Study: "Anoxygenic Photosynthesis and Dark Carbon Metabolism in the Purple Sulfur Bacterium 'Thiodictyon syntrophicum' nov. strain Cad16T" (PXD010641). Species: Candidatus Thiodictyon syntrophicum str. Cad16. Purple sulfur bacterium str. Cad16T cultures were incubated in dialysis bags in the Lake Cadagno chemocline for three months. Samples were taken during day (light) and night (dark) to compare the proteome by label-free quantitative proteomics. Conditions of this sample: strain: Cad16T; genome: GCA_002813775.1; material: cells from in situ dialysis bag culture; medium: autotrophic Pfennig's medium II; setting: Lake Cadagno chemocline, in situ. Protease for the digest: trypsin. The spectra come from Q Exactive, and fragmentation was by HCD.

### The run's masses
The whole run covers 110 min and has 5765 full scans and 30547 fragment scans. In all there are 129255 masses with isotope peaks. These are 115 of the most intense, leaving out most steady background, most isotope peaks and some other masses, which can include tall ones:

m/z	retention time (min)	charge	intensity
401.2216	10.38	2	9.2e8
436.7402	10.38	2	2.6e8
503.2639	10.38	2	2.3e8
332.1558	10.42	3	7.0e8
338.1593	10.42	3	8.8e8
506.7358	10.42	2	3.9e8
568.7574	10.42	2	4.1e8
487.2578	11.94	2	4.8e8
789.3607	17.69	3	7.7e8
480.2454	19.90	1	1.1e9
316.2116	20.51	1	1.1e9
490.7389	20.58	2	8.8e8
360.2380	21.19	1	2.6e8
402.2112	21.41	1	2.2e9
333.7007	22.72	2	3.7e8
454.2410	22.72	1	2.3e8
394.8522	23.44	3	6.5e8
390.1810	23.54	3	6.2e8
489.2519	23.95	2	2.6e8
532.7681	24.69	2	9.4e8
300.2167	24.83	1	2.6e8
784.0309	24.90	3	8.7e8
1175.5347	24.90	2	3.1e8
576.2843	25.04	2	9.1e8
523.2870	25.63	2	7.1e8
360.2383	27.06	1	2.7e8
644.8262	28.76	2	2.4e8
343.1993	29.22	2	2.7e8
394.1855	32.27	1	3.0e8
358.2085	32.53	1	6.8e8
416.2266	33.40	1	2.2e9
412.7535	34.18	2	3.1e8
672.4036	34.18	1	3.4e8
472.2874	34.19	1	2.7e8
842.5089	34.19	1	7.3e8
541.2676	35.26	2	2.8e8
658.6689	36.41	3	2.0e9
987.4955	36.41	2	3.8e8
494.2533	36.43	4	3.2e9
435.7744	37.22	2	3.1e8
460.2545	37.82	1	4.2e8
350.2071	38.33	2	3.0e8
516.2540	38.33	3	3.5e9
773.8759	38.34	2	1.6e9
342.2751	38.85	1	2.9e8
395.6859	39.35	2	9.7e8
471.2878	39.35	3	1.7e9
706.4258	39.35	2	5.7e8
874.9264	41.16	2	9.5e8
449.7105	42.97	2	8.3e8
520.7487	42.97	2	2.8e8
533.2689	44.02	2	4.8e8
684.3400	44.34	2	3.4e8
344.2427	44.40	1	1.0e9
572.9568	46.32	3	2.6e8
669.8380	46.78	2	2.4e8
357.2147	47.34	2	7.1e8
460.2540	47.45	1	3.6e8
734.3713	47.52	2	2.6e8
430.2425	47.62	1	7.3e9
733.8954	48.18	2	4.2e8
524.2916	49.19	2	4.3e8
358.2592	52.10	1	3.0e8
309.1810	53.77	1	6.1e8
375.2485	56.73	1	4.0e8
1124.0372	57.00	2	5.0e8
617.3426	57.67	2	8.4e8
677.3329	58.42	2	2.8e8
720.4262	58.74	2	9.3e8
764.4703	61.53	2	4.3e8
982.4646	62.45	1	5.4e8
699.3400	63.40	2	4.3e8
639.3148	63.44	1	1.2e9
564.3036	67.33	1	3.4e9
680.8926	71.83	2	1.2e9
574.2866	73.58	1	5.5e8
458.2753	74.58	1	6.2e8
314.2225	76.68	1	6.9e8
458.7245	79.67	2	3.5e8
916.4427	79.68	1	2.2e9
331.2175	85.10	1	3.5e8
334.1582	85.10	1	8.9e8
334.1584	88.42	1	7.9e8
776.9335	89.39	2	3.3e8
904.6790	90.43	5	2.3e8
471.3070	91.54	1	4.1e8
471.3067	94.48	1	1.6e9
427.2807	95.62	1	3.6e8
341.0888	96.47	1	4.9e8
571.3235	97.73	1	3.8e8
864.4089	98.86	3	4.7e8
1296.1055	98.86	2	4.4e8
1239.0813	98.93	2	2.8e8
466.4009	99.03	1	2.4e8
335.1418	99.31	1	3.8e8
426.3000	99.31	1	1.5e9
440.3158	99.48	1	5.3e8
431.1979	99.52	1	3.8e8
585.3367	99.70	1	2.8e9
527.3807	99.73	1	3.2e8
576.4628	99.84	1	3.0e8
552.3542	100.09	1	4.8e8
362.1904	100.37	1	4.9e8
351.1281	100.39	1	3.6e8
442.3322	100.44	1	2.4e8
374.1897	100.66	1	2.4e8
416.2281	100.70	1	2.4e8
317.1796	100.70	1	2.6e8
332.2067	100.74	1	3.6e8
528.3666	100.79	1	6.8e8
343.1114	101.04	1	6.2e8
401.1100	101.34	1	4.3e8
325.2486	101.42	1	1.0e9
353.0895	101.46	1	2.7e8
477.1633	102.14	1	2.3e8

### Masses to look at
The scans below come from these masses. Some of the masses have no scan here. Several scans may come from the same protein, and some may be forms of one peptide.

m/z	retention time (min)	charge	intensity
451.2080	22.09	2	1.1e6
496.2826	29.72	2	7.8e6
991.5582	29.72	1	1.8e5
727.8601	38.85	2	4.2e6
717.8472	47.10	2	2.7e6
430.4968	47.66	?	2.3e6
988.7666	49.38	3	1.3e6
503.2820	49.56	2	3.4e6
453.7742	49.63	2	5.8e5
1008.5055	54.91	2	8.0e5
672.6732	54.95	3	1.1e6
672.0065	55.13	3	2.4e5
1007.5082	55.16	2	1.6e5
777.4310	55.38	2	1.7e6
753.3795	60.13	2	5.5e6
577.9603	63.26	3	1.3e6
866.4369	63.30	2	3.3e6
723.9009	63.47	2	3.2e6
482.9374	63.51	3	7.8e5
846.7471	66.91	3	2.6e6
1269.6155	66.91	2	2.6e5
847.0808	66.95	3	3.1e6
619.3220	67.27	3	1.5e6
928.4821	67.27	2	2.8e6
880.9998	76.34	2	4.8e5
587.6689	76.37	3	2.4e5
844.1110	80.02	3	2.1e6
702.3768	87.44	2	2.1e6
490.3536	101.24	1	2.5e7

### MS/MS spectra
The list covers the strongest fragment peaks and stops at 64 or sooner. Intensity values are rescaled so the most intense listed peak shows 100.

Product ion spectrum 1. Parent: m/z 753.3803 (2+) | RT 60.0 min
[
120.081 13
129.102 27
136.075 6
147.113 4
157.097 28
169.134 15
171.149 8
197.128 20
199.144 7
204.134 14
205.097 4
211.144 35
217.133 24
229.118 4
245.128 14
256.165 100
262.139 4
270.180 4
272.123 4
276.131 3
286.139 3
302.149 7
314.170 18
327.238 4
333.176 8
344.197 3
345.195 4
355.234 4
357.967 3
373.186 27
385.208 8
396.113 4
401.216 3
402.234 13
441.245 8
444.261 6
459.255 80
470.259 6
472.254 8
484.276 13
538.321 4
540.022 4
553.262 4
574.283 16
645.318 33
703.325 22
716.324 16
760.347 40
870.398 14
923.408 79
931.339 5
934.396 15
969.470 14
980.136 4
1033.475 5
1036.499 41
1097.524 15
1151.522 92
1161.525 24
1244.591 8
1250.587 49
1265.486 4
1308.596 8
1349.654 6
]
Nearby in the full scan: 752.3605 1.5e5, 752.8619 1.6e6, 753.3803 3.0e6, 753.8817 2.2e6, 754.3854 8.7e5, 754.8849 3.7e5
Rank 1: GVVVDLYDADGPTGK
Certainty: confident
Alternative assignments: -
From: SD-repeat containing protein B domain-containing protein (THSYN_24390, A0A2K8UDV8, Candidatus Thiodictyon)
Fragment matches: 147.113 y1 | 204.134 y2 | 402.234 y4 | 459.255 y5 | 574.283 y6 | 645.318 y7 | 760.347 y8 | 923.408 y9 | 1036.499 y10 | 1151.522 y11 | 1250.587 y12 | 1349.654 y13 | 157.097 b2 | 256.165 b3 | 355.234 b4 | 470.259 b5 | 385.208 y4-NH3 | 441.245 y5-H2O | 129.102 a2 | 327.238 a4 | 171.149 internal VV-CO | 199.144 internal VV | 229.118 internal DL | 314.170 internal VVD | 136.075 Imm-Y
Likely co-fragmented peptide: VPFGAVAM(ox)YGYADK, charge 2, m/z 752.86; its peaks: 197.128 b2 | 262.139 y2 | 333.176 y3 | 344.197 b3 | 401.216 b4 | 472.254 b5 | 553.262 y5 | 716.324 y6 | 934.396 y8 | 1161.525 y11 | 1308.596 y12

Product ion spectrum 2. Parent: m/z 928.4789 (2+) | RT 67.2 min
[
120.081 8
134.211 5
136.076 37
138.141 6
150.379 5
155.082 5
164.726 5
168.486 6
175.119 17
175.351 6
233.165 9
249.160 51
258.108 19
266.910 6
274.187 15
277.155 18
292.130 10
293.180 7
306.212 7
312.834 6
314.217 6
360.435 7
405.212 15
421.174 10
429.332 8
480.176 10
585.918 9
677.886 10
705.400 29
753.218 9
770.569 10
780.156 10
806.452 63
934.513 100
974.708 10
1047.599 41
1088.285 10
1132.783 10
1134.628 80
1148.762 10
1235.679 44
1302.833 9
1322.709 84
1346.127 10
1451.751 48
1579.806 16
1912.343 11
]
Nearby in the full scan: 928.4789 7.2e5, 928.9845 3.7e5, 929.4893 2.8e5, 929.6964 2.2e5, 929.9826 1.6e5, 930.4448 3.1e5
Rank 1: LYQESTSLQTGNLFVR
Certainty: confident
Alternative assignments: -
From: SD-repeat containing protein B domain-containing protein (THSYN_24390, A0A2K8UDV8, Candidatus Thiodictyon)
Fragment matches: 175.119 y1 | 274.187 y2 | 705.400 y6 | 806.452 y7 | 934.513 y8 | 1047.599 y9 | 1134.628 y10 | 1235.679 y11 | 1322.709 y12 | 1451.751 y13 | 1579.806 y14 | 277.155 b2 | 405.212 b3 | 249.160 a2 | 258.108 internal QE | 292.130 internal YQ | 421.174 internal YQE | 120.081 Imm-F | 136.076 Imm-Y

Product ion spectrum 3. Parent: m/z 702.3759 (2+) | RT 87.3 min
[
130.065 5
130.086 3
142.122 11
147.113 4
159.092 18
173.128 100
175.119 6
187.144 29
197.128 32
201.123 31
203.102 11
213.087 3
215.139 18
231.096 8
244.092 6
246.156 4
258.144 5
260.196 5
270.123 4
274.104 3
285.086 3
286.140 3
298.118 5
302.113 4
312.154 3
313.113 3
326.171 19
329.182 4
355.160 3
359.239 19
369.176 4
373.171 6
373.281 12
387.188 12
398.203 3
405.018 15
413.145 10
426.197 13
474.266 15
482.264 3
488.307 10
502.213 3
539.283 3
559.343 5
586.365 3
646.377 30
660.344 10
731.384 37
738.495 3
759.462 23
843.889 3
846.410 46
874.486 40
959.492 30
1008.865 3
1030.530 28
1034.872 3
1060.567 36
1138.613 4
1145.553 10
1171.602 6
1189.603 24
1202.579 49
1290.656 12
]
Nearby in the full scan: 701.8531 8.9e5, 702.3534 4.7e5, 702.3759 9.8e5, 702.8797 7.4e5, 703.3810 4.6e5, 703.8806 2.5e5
Rank 1: ITEWDLSADLLK
Certainty: confident
Alternative assignments: -
From: SD-repeat containing protein B domain-containing protein (THSYN_24390, A0A2K8UDV8, Candidatus Thiodictyon)
Fragment matches: 147.113 y1 | 260.196 y2 | 373.281 y3 | 488.307 y4 | 559.343 y5 | 646.377 y6 | 759.462 y7 | 874.486 y8 | 1060.567 y9 | 1189.603 y10 | 1290.656 y11 | 215.139 b2 | 130.086 y1-NH3 | 1171.602 y10-H2O | 197.128 b2-H2O | 326.171 b3-H2O | 187.144 a2 | 274.104 internal SAD | 387.188 internal DLSA | 159.092 Imm-W

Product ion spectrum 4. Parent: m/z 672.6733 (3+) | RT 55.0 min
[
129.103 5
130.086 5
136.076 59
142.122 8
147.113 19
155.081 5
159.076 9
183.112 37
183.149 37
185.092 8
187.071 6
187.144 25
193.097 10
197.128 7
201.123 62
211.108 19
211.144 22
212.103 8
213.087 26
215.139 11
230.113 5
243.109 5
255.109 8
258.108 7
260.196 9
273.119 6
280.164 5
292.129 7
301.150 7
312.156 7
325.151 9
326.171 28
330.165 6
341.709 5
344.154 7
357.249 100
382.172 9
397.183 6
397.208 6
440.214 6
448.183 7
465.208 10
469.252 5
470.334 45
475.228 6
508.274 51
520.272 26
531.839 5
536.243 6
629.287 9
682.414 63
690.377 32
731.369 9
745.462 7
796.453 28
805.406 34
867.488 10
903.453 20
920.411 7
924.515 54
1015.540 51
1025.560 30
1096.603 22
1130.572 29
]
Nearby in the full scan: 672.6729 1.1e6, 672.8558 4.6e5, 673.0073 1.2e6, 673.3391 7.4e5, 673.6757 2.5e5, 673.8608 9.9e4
Rank 1: EVNGTAGYQATGANPDLPLK
Certainty: confident
Alternative assignments: -
From: SD-repeat containing protein B domain-containing protein (THSYN_24390, A0A2K8UDV8, Candidatus Thiodictyon)
Fragment matches: 147.113 y1 | 260.196 y2 | 357.249 y3 | 470.334 y4 | 682.414 y6 | 341.709 y6++ | 796.453 y7 | 867.488 y8 | 924.515 y9 | 1025.560 y10 | 1096.603 y11 | 629.287 b7 | 920.411 b9 | 129.103 y1-H2O | 130.086 y1-NH3 | 211.108 b2-H2O | 325.151 b3-H2O | 382.172 b4-H2O | 201.123 a2 | 159.076 internal GT | 183.149 internal LP-CO | 185.092 internal PD-CO | 211.144 internal LP | 212.103 internal NP | 213.087 internal PD | 230.113 internal GTA | 243.109 internal GAN | 255.109 internal NGT-H2O | 273.119 internal NGT | 292.129 internal YQ | 301.150 internal QAT | 326.171 internal PDL | 344.154 internal NGTA | 440.214 internal NPDL | 136.076 Imm-Y

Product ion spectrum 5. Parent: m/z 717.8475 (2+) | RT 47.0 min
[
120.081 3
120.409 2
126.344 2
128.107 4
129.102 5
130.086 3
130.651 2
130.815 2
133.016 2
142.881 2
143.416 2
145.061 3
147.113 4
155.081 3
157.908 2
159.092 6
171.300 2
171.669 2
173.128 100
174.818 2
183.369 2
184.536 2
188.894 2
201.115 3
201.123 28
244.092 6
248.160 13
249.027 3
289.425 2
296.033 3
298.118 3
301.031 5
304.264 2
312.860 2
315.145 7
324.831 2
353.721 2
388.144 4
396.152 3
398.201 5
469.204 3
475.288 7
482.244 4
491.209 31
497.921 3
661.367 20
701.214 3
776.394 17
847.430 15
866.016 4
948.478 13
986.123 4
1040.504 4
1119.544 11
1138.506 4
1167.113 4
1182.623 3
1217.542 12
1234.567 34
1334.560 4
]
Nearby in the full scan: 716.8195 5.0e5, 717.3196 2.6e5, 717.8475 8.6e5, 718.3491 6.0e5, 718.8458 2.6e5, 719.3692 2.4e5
Rank 1: TVDGNTADWNLTK
Certainty: confident
Alternative assignments: -
From: SD-repeat containing protein B domain-containing protein (THSYN_24390, A0A2K8UDV8, Candidatus Thiodictyon)
Fragment matches: 147.113 y1 | 248.160 y2 | 475.288 y4 | 661.367 y5 | 776.394 y6 | 847.430 y7 | 948.478 y8 | 1119.544 y10 | 1234.567 y11 | 201.123 b2 | 129.102 y1-H2O | 130.086 y1-NH3 | 1217.542 y11-NH3 | 469.204 b5-H2O | 173.128 a2 | 388.144 internal DGNT | 159.092 Imm-W

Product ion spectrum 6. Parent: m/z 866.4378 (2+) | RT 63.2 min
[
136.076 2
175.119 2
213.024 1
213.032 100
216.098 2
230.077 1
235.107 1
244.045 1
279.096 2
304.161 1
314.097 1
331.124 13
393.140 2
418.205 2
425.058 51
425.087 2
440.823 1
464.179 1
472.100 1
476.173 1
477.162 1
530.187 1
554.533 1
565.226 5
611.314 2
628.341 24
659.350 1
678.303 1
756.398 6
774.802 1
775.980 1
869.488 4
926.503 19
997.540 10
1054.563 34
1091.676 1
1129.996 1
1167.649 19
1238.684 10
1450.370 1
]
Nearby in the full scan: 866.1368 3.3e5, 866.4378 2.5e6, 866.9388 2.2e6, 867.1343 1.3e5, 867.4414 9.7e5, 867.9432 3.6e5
Rank 1: TNDYALGAGLQPLNER
Certainty: confident
Alternative assignments: -
From: SD-repeat containing protein B domain-containing protein (THSYN_24390, A0A2K8UDV8, Candidatus Thiodictyon)
Fragment matches: 175.119 y1 | 304.161 y2 | 418.205 y3 | 628.341 y5 | 756.398 y6 | 869.488 y7 | 926.503 y8 | 997.540 y9 | 1054.563 y10 | 1167.649 y11 | 1238.684 y12 | 216.098 b2 | 331.124 b3 | 565.226 b5 | 678.303 b6 | 611.314 y5-NH3 | 314.097 b3-NH3 | 476.173 b4-H2O | 477.162 b4-NH3 | 230.077 internal ND | 235.107 internal YA | 279.096 internal DY | 393.140 internal NDY | 464.179 internal NDYA | 136.076 Imm-Y

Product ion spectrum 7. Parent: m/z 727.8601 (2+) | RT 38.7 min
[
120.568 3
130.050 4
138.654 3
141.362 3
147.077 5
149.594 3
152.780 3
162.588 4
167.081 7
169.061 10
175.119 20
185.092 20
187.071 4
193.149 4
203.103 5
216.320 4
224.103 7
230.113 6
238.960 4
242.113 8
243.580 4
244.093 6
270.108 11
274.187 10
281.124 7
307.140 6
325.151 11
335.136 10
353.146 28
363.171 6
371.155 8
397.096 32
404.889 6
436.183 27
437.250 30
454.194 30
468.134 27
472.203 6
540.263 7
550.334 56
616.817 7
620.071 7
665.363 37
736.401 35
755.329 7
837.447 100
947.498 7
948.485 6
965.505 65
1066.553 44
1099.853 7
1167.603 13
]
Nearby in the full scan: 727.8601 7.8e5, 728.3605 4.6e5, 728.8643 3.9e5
Rank 1: EGTTTQTADLYVR
Certainty: confident
Alternative assignments: -
From: SD-repeat containing protein B domain-containing protein (THSYN_24390, A0A2K8UDV8, Candidatus Thiodictyon)
Fragment matches: 175.119 y1 | 274.187 y2 | 437.250 y3 | 550.334 y4 | 665.363 y5 | 736.401 y6 | 837.447 y7 | 965.505 y8 | 1066.553 y9 | 1167.603 y10 | 187.071 b2 | 947.498 y8-H2O | 948.485 y8-NH3 | 169.061 b2-H2O | 270.108 b3-H2O | 371.155 b4-H2O | 472.203 b5-H2O | 185.092 internal TT-H2O | 203.103 internal TT | 230.113 internal TQ

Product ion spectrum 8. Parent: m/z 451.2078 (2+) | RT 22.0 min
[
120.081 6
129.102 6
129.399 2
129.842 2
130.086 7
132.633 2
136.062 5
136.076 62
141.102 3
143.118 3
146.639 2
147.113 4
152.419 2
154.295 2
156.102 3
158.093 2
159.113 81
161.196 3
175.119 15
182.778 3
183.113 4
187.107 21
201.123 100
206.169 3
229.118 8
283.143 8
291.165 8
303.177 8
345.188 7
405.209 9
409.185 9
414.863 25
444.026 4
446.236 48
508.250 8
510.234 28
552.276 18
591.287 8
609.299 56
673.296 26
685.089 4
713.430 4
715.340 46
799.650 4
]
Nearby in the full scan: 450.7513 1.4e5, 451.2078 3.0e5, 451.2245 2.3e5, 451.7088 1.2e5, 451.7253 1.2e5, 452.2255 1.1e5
Rank 1: DLYTSM(ox)R
Certainty: likely
Alternative assignments: -
From: SD-repeat containing protein B domain-containing protein (THSYN_24390, A0A2K8UDV8, Candidatus Thiodictyon), if the peptide is right
Fragment matches: 175.119 y1 | 409.185 y3 | 510.234 y4 | 673.296 y5 | 229.118 b2 | 158.093 y1-NH3 | 345.188 y3-CH4SO | 446.236 y4-CH4SO | 609.299 y5-CH4SO | 201.123 a2 | 136.076 Imm-Y

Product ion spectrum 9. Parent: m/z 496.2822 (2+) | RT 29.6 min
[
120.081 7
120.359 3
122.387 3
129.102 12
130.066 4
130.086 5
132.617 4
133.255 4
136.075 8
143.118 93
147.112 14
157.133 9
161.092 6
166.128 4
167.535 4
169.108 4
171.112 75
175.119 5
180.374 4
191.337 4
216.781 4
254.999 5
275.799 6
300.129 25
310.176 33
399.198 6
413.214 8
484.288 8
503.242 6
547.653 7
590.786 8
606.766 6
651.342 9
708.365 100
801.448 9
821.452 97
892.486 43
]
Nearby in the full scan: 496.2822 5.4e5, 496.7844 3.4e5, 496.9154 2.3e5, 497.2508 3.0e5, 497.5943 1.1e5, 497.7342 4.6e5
Rank 1: VALGNQVYK
Certainty: confident
Alternative assignments: -
From: SD-repeat containing protein B domain-containing protein (THSYN_24390, A0A2K8UDV8, Candidatus Thiodictyon)
Fragment matches: 147.112 y1 | 310.176 y2 | 651.342 y5 | 708.365 y6 | 821.452 y7 | 892.486 y8 | 171.112 b2 | 129.102 y1-H2O | 130.086 y1-NH3 | 143.118 a2 | 300.129 internal GNQ | 399.198 internal GNQV | 413.214 internal LGNQ | 136.075 Imm-Y

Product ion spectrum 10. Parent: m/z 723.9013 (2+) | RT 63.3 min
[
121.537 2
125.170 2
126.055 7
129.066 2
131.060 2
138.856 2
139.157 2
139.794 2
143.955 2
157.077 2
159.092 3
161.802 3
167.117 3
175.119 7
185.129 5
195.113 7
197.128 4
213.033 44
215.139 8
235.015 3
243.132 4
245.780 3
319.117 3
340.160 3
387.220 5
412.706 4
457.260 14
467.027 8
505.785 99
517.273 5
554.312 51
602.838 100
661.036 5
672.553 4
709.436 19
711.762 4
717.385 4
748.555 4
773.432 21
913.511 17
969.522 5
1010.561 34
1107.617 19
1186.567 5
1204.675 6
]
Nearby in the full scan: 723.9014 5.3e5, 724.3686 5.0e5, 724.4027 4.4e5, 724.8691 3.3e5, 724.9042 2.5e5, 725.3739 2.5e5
Rank 1: EIPPPPVTVGIGDR
Certainty: confident
Alternative assignments: -
From: SD-repeat containing protein B domain-containing protein (THSYN_24390, A0A2K8UDV8, Candidatus Thiodictyon)
Fragment matches: 175.119 y1 | 517.273 y5 | 717.385 y7 | 913.511 y9 | 457.260 y9++ | 1010.561 y10 | 505.785 y10++ | 1107.617 y11 | 554.312 y11++ | 1204.675 y12 | 602.838 y12++ | 243.132 b2 | 215.139 a2 | 167.117 internal PP-CO | 195.113 internal PP | 197.128 internal PV

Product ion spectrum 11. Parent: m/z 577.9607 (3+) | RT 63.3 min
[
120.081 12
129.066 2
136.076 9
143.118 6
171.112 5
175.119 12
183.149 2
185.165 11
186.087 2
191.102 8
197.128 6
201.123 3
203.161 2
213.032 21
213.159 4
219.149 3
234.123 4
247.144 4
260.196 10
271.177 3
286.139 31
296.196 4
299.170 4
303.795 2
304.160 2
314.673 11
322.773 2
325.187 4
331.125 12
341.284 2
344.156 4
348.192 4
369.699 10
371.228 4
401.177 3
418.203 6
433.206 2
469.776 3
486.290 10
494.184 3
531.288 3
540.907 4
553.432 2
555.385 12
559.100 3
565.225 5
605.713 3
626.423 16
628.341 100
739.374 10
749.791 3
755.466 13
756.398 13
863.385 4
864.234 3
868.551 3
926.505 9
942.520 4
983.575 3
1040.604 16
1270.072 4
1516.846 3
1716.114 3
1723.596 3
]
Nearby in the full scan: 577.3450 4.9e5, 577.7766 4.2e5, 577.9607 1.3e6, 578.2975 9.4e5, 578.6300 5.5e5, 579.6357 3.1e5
Same neutral mass as scan 6, at another charge and at about the same time. Shared peaks include scan 6's b3, b5, y1, y2, y3, y5, y6 and y8.
Rank 1: TNDYALGAGLQPLNER
Certainty: confident
Alternative assignments: -
From: SD-repeat containing protein B domain-containing protein (THSYN_24390, A0A2K8UDV8, Candidatus Thiodictyon)
Fragment matches: 175.119 y1 | 304.160 y2 | 418.203 y3 | 531.288 y4 | 628.341 y5 | 314.673 y5++ | 756.398 y6 | 926.505 y8 | 331.125 b3 | 494.184 b4 | 565.225 b5 | 863.385 b9 | 401.177 y3-NH3 | 739.374 y6-NH3 | 369.699 y6-H2O++ | 129.066 internal GA | 186.087 internal GAG | 299.170 internal GLQ | 325.187 internal PLN | 348.192 internal YAL | 136.076 Imm-Y
Likely co-fragmented peptide: IGDLEAPVVLK, charge 2, m/z 577.35; its peaks: 171.112 b2 | 260.196 y2 | 286.139 b3 | 555.385 y5 | 626.423 y6 | 755.466 y7 | 868.551 y8 | 983.575 y9 | 1040.604 y10

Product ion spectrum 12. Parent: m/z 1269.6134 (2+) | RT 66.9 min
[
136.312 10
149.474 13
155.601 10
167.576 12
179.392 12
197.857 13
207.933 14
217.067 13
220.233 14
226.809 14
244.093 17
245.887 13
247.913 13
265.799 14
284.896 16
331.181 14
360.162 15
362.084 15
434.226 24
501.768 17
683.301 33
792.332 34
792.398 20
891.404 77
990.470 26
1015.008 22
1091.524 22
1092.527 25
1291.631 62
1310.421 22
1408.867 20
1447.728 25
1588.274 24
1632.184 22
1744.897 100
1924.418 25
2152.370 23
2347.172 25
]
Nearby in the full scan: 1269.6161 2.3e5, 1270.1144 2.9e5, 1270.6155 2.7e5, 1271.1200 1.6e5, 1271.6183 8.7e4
Rank 1: YTQGTDQPLSGVTVTVVDNEDATK
Certainty: probable
Alternative assignments: -
From: SD-repeat containing protein B domain-containing protein (THSYN_24390, A0A2K8UDV8, Candidatus Thiodictyon)
Fragment matches: 434.226 y4 | 792.332 y7 | 891.404 y8 | 990.470 y9 | 1091.524 y10 | 1291.631 y12 | 1744.897 y17 | 1447.728 b14 | 244.093 internal DQ | 1092.527 y10 isotope

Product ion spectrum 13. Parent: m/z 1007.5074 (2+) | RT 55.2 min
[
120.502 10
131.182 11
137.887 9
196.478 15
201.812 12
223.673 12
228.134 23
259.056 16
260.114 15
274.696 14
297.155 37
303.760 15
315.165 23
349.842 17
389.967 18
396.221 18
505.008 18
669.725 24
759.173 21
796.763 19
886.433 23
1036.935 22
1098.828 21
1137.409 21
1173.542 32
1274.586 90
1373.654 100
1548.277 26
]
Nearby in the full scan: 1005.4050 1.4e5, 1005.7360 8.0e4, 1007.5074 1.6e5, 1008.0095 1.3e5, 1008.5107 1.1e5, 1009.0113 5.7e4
Rank 1: LNSVQVVTATDSTSSTTFR
Certainty: probable
Alternative assignments: -
From: SD-repeat containing protein B domain-containing protein (THSYN_24390, A0A2K8UDV8, Candidatus Thiodictyon)
Fragment matches: 886.433 y8 | 1173.542 y11 | 1274.586 y12 | 1373.654 y13 | 228.134 b2 | 315.165 b3 | 297.155 b3-H2O | 396.221 b4-H2O

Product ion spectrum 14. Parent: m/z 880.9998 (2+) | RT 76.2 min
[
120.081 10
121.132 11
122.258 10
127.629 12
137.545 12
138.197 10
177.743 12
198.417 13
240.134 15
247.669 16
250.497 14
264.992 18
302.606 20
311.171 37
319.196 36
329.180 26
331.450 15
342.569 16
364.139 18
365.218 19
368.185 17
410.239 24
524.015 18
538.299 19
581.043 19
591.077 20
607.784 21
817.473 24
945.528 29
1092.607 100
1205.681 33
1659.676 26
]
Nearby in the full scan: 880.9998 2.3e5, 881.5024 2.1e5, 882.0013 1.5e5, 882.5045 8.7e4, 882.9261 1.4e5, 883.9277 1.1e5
Rank 1: AGVTVQLFQGTQLVATK
Certainty: probable
Alternative assignments: -
From: SD-repeat containing protein B domain-containing protein (THSYN_24390, A0A2K8UDV8, Candidatus Thiodictyon)
Fragment matches: 319.196 y3 | 817.473 y8 | 945.528 y9 | 1092.607 y10 | 1205.681 y11 | 329.180 b4 | 311.171 b4-H2O | 410.239 b5-H2O | 538.299 b6-H2O | 120.081 Imm-F

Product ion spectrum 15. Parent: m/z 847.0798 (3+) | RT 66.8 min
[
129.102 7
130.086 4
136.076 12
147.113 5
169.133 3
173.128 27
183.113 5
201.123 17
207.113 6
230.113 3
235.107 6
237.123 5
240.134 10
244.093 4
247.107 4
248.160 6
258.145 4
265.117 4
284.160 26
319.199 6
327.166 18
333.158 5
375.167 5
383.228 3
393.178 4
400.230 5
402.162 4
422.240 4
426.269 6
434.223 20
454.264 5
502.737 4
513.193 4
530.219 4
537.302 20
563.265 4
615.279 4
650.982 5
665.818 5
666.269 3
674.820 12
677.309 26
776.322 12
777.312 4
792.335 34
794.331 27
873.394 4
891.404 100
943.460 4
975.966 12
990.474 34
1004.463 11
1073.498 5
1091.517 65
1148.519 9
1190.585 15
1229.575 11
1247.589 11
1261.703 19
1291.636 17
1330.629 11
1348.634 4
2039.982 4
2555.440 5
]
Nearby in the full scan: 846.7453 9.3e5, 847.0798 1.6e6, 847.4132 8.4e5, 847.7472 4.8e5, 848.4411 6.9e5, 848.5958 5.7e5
Rank 1: YTQGTDQPLSGVTVTVVDNEDATK selected as M+1
Certainty: confident
Alternative assignments: -
From: SD-repeat containing protein B domain-containing protein (THSYN_24390, A0A2K8UDV8, Candidatus Thiodictyon)
Fragment matches: 147.113 y1 | 248.160 y2 | 319.199 y3 | 434.223 y4 | 563.265 y5 | 677.309 y6 | 792.335 y7 | 891.404 y8 | 990.474 y9 | 1190.585 y11 | 1291.636 y12 | 265.117 b2 | 393.178 b3 | 666.269 b6 | 794.331 b7 | 1004.463 b9 | 1148.519 b11 | 1247.589 b12 | 1348.634 b13 | 129.102 y1-H2O | 130.086 y1-NH3 | 873.394 y8-H2O | 247.107 b2-H2O | 375.167 b3-H2O | 776.322 b7-H2O | 777.312 b7-NH3 | 1073.498 b10-H2O | 1229.575 b12-H2O | 1330.629 b13-H2O | 237.123 a2 | 173.128 internal LS-CO | 183.113 internal LS-H2O | 201.123 internal LS | 230.113 internal TQ | 240.134 internal LSG-H2O | 244.093 internal DQ | 258.145 internal LSG | 402.162 internal QGTD | 454.264 internal PLSGV | 136.076 Imm-Y

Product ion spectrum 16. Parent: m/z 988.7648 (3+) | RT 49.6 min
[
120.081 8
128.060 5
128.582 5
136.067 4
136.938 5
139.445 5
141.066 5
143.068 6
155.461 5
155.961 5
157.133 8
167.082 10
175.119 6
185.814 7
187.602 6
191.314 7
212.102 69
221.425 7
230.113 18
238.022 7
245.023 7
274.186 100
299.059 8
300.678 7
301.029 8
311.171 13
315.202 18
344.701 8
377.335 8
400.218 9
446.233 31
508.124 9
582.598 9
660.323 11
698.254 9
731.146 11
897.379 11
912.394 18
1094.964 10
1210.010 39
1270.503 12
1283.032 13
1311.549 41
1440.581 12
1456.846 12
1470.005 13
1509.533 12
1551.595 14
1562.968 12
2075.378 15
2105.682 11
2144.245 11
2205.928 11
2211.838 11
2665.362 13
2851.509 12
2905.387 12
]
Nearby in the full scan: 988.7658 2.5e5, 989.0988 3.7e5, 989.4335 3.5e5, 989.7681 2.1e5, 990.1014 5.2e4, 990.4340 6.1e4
Rank 1: ASAIGFGGDTSTDDGSDHNGSQQVVDGDVR
Certainty: probable
Alternative assignments: -
From: SD-repeat containing protein B domain-containing protein (THSYN_24390, A0A2K8UDV8, Candidatus Thiodictyon)
Fragment matches: 175.119 y1 | 274.186 y2 | 446.233 y4 | 660.323 y6 | 1094.964 y21++ | 1283.032 y25++ | 1311.549 y26++ | 912.394 y27+++ | 230.113 b3 | 400.218 b5 | 141.066 b2-H2O | 212.102 b3-H2O | 120.081 Imm-F

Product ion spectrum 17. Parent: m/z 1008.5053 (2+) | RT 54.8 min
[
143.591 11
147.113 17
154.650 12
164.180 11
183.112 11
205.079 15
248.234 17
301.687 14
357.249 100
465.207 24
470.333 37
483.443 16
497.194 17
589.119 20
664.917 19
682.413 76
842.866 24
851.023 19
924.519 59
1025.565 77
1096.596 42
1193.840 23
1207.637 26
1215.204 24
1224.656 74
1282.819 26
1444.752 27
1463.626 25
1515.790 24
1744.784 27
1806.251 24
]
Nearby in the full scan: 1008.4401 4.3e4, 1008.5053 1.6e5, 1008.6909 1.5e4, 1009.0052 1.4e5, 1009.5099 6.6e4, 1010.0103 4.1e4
The same neutral mass as scan 4, in a different charge state and at about the same time. Shared peaks include scan 4's y1, y3, y4, y6, y9, y10 and y11.
Rank 1: EVNGTAGYQATGANPDLPLK
Certainty: confident
Alternative assignments: -
From: SD-repeat containing protein B domain-containing protein (THSYN_24390, A0A2K8UDV8, Candidatus Thiodictyon)
Fragment matches: 147.113 y1 | 357.249 y3 | 470.333 y4 | 682.413 y6 | 924.519 y9 | 1025.565 y10 | 1096.596 y11 | 1224.656 y12 | 1444.752 y14 | 1515.790 y15 | 1207.637 y12-NH3

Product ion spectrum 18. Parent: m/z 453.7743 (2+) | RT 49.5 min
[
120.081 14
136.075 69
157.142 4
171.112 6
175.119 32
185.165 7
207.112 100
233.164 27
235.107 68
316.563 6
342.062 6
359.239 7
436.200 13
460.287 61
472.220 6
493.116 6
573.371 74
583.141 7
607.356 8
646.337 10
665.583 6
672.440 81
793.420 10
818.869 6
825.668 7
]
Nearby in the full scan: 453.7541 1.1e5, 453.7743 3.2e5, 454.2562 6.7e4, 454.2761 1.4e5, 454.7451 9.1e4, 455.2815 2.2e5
Rank 1: AYVLTLAR
Certainty: confident
Alternative assignments: -
From: SD-repeat containing protein B domain-containing protein (THSYN_24390, A0A2K8UDV8, Candidatus Thiodictyon)
Fragment matches: 175.119 y1 | 359.239 y3 | 460.287 y4 | 573.371 y5 | 672.440 y6 | 235.107 b2 | 207.112 a2 | 136.075 Imm-Y

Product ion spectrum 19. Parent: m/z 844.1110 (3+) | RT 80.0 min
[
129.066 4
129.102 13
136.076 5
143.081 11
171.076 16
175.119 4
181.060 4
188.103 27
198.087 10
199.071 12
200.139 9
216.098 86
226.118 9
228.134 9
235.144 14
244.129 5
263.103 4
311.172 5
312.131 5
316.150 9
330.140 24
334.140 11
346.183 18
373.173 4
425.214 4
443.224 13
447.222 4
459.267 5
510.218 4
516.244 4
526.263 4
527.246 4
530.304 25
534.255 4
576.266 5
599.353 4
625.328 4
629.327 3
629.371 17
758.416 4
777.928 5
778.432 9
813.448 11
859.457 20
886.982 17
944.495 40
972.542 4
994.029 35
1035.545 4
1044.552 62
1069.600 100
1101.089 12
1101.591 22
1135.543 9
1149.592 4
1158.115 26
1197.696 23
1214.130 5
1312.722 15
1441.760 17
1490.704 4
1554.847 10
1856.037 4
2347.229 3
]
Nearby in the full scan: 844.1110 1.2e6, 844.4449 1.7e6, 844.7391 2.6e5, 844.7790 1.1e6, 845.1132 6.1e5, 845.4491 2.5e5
Rank 1: NTNLTVDFALEDKPITEVAIGNR
Certainty: confident
Alternative assignments: -
From: SD-repeat containing protein B domain-containing protein (THSYN_24390, A0A2K8UDV8, Candidatus Thiodictyon)
Fragment matches: 175.119 y1 | 346.183 y3 | 459.267 y4 | 530.304 y5 | 629.371 y6 | 758.416 y7 | 859.457 y8 | 972.542 y9 | 1069.600 y10 | 1197.696 y11 | 599.353 y11++ | 1312.722 y12 | 1441.760 y13 | 1554.847 y14 | 777.928 y14++ | 813.448 y15++ | 886.982 y16++ | 944.495 y17++ | 994.029 y18++ | 1044.552 y19++ | 1101.089 y20++ | 1158.115 y21++ | 216.098 b2 | 330.140 b3 | 443.224 b4 | 1035.545 y19-H2O++ | 1149.592 y21-NH3++ | 198.087 b2-H2O | 199.071 b2-NH3 | 312.131 b3-H2O | 425.214 b4-H2O | 526.263 b5-H2O | 527.246 b5-NH3 | 625.328 b6-H2O | 188.103 a2 | 200.139 internal NL-CO | 228.134 internal NL | 244.129 internal DK | 263.103 internal DF | 316.150 internal TVD | 334.140 internal DFA | 373.173 internal EDK | 447.222 internal DFAL | 778.432 y14++ isotope | 1101.591 y20++ isotope

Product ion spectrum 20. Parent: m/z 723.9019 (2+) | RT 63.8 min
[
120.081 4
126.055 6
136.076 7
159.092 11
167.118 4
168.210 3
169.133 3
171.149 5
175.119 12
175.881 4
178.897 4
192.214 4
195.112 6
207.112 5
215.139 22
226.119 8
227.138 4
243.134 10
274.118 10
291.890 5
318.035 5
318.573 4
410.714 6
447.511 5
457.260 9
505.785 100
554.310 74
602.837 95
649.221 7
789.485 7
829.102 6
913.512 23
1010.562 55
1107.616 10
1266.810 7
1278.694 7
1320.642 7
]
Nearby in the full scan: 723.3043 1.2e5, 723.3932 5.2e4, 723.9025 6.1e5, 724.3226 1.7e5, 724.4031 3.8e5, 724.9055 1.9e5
Same precursor as scan 10. Shared peaks include scan 10's y1, y9, y9++, y10, y10++, y11, y11++ and y12++.
Rank 1: EIPPPPVTVGIGDR
Certainty: probable
Alternative assignments: -
From: SD-repeat containing protein B domain-containing protein (THSYN_24390, A0A2K8UDV8, Candidatus Thiodictyon)
Fragment matches: 175.119 y1 | 913.512 y9 | 457.260 y9++ | 1010.562 y10 | 505.785 y10++ | 1107.616 y11 | 554.310 y11++ | 602.837 y12++ | 243.134 b2 | 215.139 a2 | 167.118 internal PP-CO | 195.112 internal PP

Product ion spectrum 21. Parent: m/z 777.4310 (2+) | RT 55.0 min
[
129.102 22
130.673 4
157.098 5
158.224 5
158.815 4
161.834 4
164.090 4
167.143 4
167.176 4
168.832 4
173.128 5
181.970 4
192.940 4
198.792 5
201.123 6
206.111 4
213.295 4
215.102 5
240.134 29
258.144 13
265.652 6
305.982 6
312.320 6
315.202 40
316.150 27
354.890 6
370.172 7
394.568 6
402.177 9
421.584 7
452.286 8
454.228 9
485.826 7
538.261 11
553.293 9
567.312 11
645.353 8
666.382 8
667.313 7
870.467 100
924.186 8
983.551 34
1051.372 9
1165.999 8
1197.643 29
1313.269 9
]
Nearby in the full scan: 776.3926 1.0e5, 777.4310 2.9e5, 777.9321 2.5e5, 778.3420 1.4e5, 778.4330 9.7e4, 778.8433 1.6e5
Rank 1: GVTVDVLPQGSSVPAK
Certainty: probable
Alternative assignments: -
From: SD-repeat containing protein B domain-containing protein (THSYN_24390, A0A2K8UDV8, Candidatus Thiodictyon)
Fragment matches: 315.202 y3 | 645.353 y7 | 870.467 y9 | 983.551 y10 | 1197.643 y12 | 157.098 b2 | 258.144 b3 | 201.123 y2-NH3 | 240.134 b3-H2O | 454.228 b5-H2O | 553.293 b6-H2O | 666.382 b7-H2O | 129.102 a2 | 215.102 internal VD | 316.150 internal TVD | 370.172 internal PQGS

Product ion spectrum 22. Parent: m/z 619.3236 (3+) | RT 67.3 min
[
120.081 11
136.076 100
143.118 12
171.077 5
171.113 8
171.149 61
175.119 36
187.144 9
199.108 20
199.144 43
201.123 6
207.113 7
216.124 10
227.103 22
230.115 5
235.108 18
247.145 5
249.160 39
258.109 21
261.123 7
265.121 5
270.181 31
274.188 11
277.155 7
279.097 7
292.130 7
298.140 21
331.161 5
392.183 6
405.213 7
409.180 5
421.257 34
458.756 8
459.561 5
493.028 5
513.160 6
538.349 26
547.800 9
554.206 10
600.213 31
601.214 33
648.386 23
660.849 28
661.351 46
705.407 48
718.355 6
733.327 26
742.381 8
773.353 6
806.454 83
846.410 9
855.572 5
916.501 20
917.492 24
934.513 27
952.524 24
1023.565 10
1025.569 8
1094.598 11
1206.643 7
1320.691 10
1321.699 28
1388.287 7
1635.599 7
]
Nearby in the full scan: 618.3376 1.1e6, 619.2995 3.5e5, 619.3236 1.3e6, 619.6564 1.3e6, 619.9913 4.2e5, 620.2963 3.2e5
Same neutral mass as scan 2, in a different charge state and at about the same time. Shared peaks include that scan's b2, b3, y1, y2, y6, y7 and y8.
Rank 1: LYQESTSLQTGNLFVR
Certainty: confident
Alternative assignments: -
From: SD-repeat containing protein B domain-containing protein (THSYN_24390, A0A2K8UDV8, Candidatus Thiodictyon)
Fragment matches: 175.119 y1 | 274.188 y2 | 421.257 y3 | 648.386 y5 | 705.407 y6 | 806.454 y7 | 934.513 y8 | 277.155 b2 | 405.213 b3 | 916.501 y8-H2O | 917.492 y8-NH3 | 458.756 y8-H2O++ | 249.160 a2 | 201.123 internal SL | 230.115 internal QT | 247.145 internal FV | 258.109 internal QE | 292.130 internal YQ | 120.081 Imm-F | 136.076 Imm-Y
Likely co-fragmented peptide: VVAVYPEAAGLEDHLIR, charge 3, m/z 618.00; its peaks: 199.144 b2 | 270.181 b3 | 538.349 y4 | 952.524 y8 | 1023.565 y9 | 1094.598 y10 | 1320.691 y12

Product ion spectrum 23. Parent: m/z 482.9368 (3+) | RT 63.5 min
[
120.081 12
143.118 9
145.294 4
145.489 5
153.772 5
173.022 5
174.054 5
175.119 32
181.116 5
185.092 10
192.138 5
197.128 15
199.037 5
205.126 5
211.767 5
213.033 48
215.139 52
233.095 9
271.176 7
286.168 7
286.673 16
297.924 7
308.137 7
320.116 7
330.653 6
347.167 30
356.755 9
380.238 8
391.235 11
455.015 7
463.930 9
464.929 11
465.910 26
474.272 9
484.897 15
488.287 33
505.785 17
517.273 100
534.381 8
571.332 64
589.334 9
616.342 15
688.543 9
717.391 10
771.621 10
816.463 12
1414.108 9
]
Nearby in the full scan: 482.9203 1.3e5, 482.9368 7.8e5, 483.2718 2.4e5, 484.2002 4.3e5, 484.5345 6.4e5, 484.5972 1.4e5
The same neutral mass as scan 10, at another charge and at about the same time. Shared peaks include that scan's y1, y5, y7 and y10++.
Rank 1: EIPPPPVTVGIGDR
Certainty: confident
Alternative assignments: -
From: SD-repeat containing protein B domain-containing protein (THSYN_24390, A0A2K8UDV8, Candidatus Thiodictyon)
Fragment matches: 175.119 y1 | 347.167 y3 | 517.273 y5 | 616.342 y6 | 717.391 y7 | 816.463 y8 | 505.785 y10++ | 215.139 a2 | 391.235 internal PPPV | 488.287 internal PPPPV | 589.334 internal PPPPVT

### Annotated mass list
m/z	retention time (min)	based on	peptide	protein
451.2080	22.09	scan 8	DLYTSM(ox)R (uncertain)	SD-repeat containing protein B domain-containing protein (A0A2K8UDV8), if the peptide is right
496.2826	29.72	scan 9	VALGNQVYK	SD-repeat containing protein B domain-containing protein (A0A2K8UDV8)
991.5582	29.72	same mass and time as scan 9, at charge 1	VALGNQVYK	SD-repeat containing protein B domain-containing protein (A0A2K8UDV8)
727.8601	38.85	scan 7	EGTTTQTADLYVR	SD-repeat containing protein B domain-containing protein (A0A2K8UDV8)
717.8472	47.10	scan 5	TVDGNTADWNLTK	SD-repeat containing protein B domain-containing protein (A0A2K8UDV8)
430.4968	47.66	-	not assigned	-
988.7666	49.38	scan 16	ASAIGFGGDTSTDDGSDHNGSQQVVDGDVR	SD-repeat containing protein B domain-containing protein (A0A2K8UDV8)
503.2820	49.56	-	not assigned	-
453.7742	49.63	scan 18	AYVLTLAR	SD-repeat containing protein B domain-containing protein (A0A2K8UDV8)
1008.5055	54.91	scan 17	EVNGTAGYQATGANPDLPLK	SD-repeat containing protein B domain-containing protein (A0A2K8UDV8)
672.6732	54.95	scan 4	EVNGTAGYQATGANPDLPLK	SD-repeat containing protein B domain-containing protein (A0A2K8UDV8)
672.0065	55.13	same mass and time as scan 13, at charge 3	LNSVQVVTATDSTSSTTFR	SD-repeat containing protein B domain-containing protein (A0A2K8UDV8)
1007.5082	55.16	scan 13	LNSVQVVTATDSTSSTTFR	SD-repeat containing protein B domain-containing protein (A0A2K8UDV8)
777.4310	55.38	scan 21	GVTVDVLPQGSSVPAK	SD-repeat containing protein B domain-containing protein (A0A2K8UDV8)
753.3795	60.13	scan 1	GVVVDLYDADGPTGK	SD-repeat containing protein B domain-containing protein (A0A2K8UDV8)
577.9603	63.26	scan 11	TNDYALGAGLQPLNER	SD-repeat containing protein B domain-containing protein (A0A2K8UDV8)
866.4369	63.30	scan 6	TNDYALGAGLQPLNER	SD-repeat containing protein B domain-containing protein (A0A2K8UDV8)
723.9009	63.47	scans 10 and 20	EIPPPPVTVGIGDR	SD-repeat containing protein B domain-containing protein (A0A2K8UDV8)
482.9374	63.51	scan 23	EIPPPPVTVGIGDR	SD-repeat containing protein B domain-containing protein (A0A2K8UDV8)
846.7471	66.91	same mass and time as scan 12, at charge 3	YTQGTDQPLSGVTVTVVDNEDATK	SD-repeat containing protein B domain-containing protein (A0A2K8UDV8)
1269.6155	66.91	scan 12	YTQGTDQPLSGVTVTVVDNEDATK	SD-repeat containing protein B domain-containing protein (A0A2K8UDV8)
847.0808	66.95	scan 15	YTQGTDQPLSGVTVTVVDNEDATK selected as M+1	SD-repeat containing protein B domain-containing protein (A0A2K8UDV8)
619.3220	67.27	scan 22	LYQESTSLQTGNLFVR	SD-repeat containing protein B domain-containing protein (A0A2K8UDV8)
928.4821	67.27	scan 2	LYQESTSLQTGNLFVR	SD-repeat containing protein B domain-containing protein (A0A2K8UDV8)
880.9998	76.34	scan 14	AGVTVQLFQGTQLVATK	SD-repeat containing protein B domain-containing protein (A0A2K8UDV8)
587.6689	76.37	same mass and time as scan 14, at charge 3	AGVTVQLFQGTQLVATK	SD-repeat containing protein B domain-containing protein (A0A2K8UDV8)
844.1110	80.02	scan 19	NTNLTVDFALEDKPITEVAIGNR	SD-repeat containing protein B domain-containing protein (A0A2K8UDV8)
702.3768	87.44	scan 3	ITEWDLSADLLK	SD-repeat containing protein B domain-containing protein (A0A2K8UDV8)
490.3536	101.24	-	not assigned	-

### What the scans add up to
- Scans 1, 2, 3, 4, 5, 6, 7, 9, 10, 11, 12, 13, 14, 15, 16, 17, 18, 19, 20, 21, 22 and 23: 16 peptides of SD-repeat containing protein B domain-containing protein (THSYN_24390, A0A2K8UDV8, Candidatus Thiodictyon). These scans cover residues 19-31, 193-208, 330-341, 346-358, 366-373, 389-407, 494-510, 548-593, 779-822, 919-941, 952-975, 1097-1110 and 1131-1146 of its 1734 residues. Scan 8 may belong here too.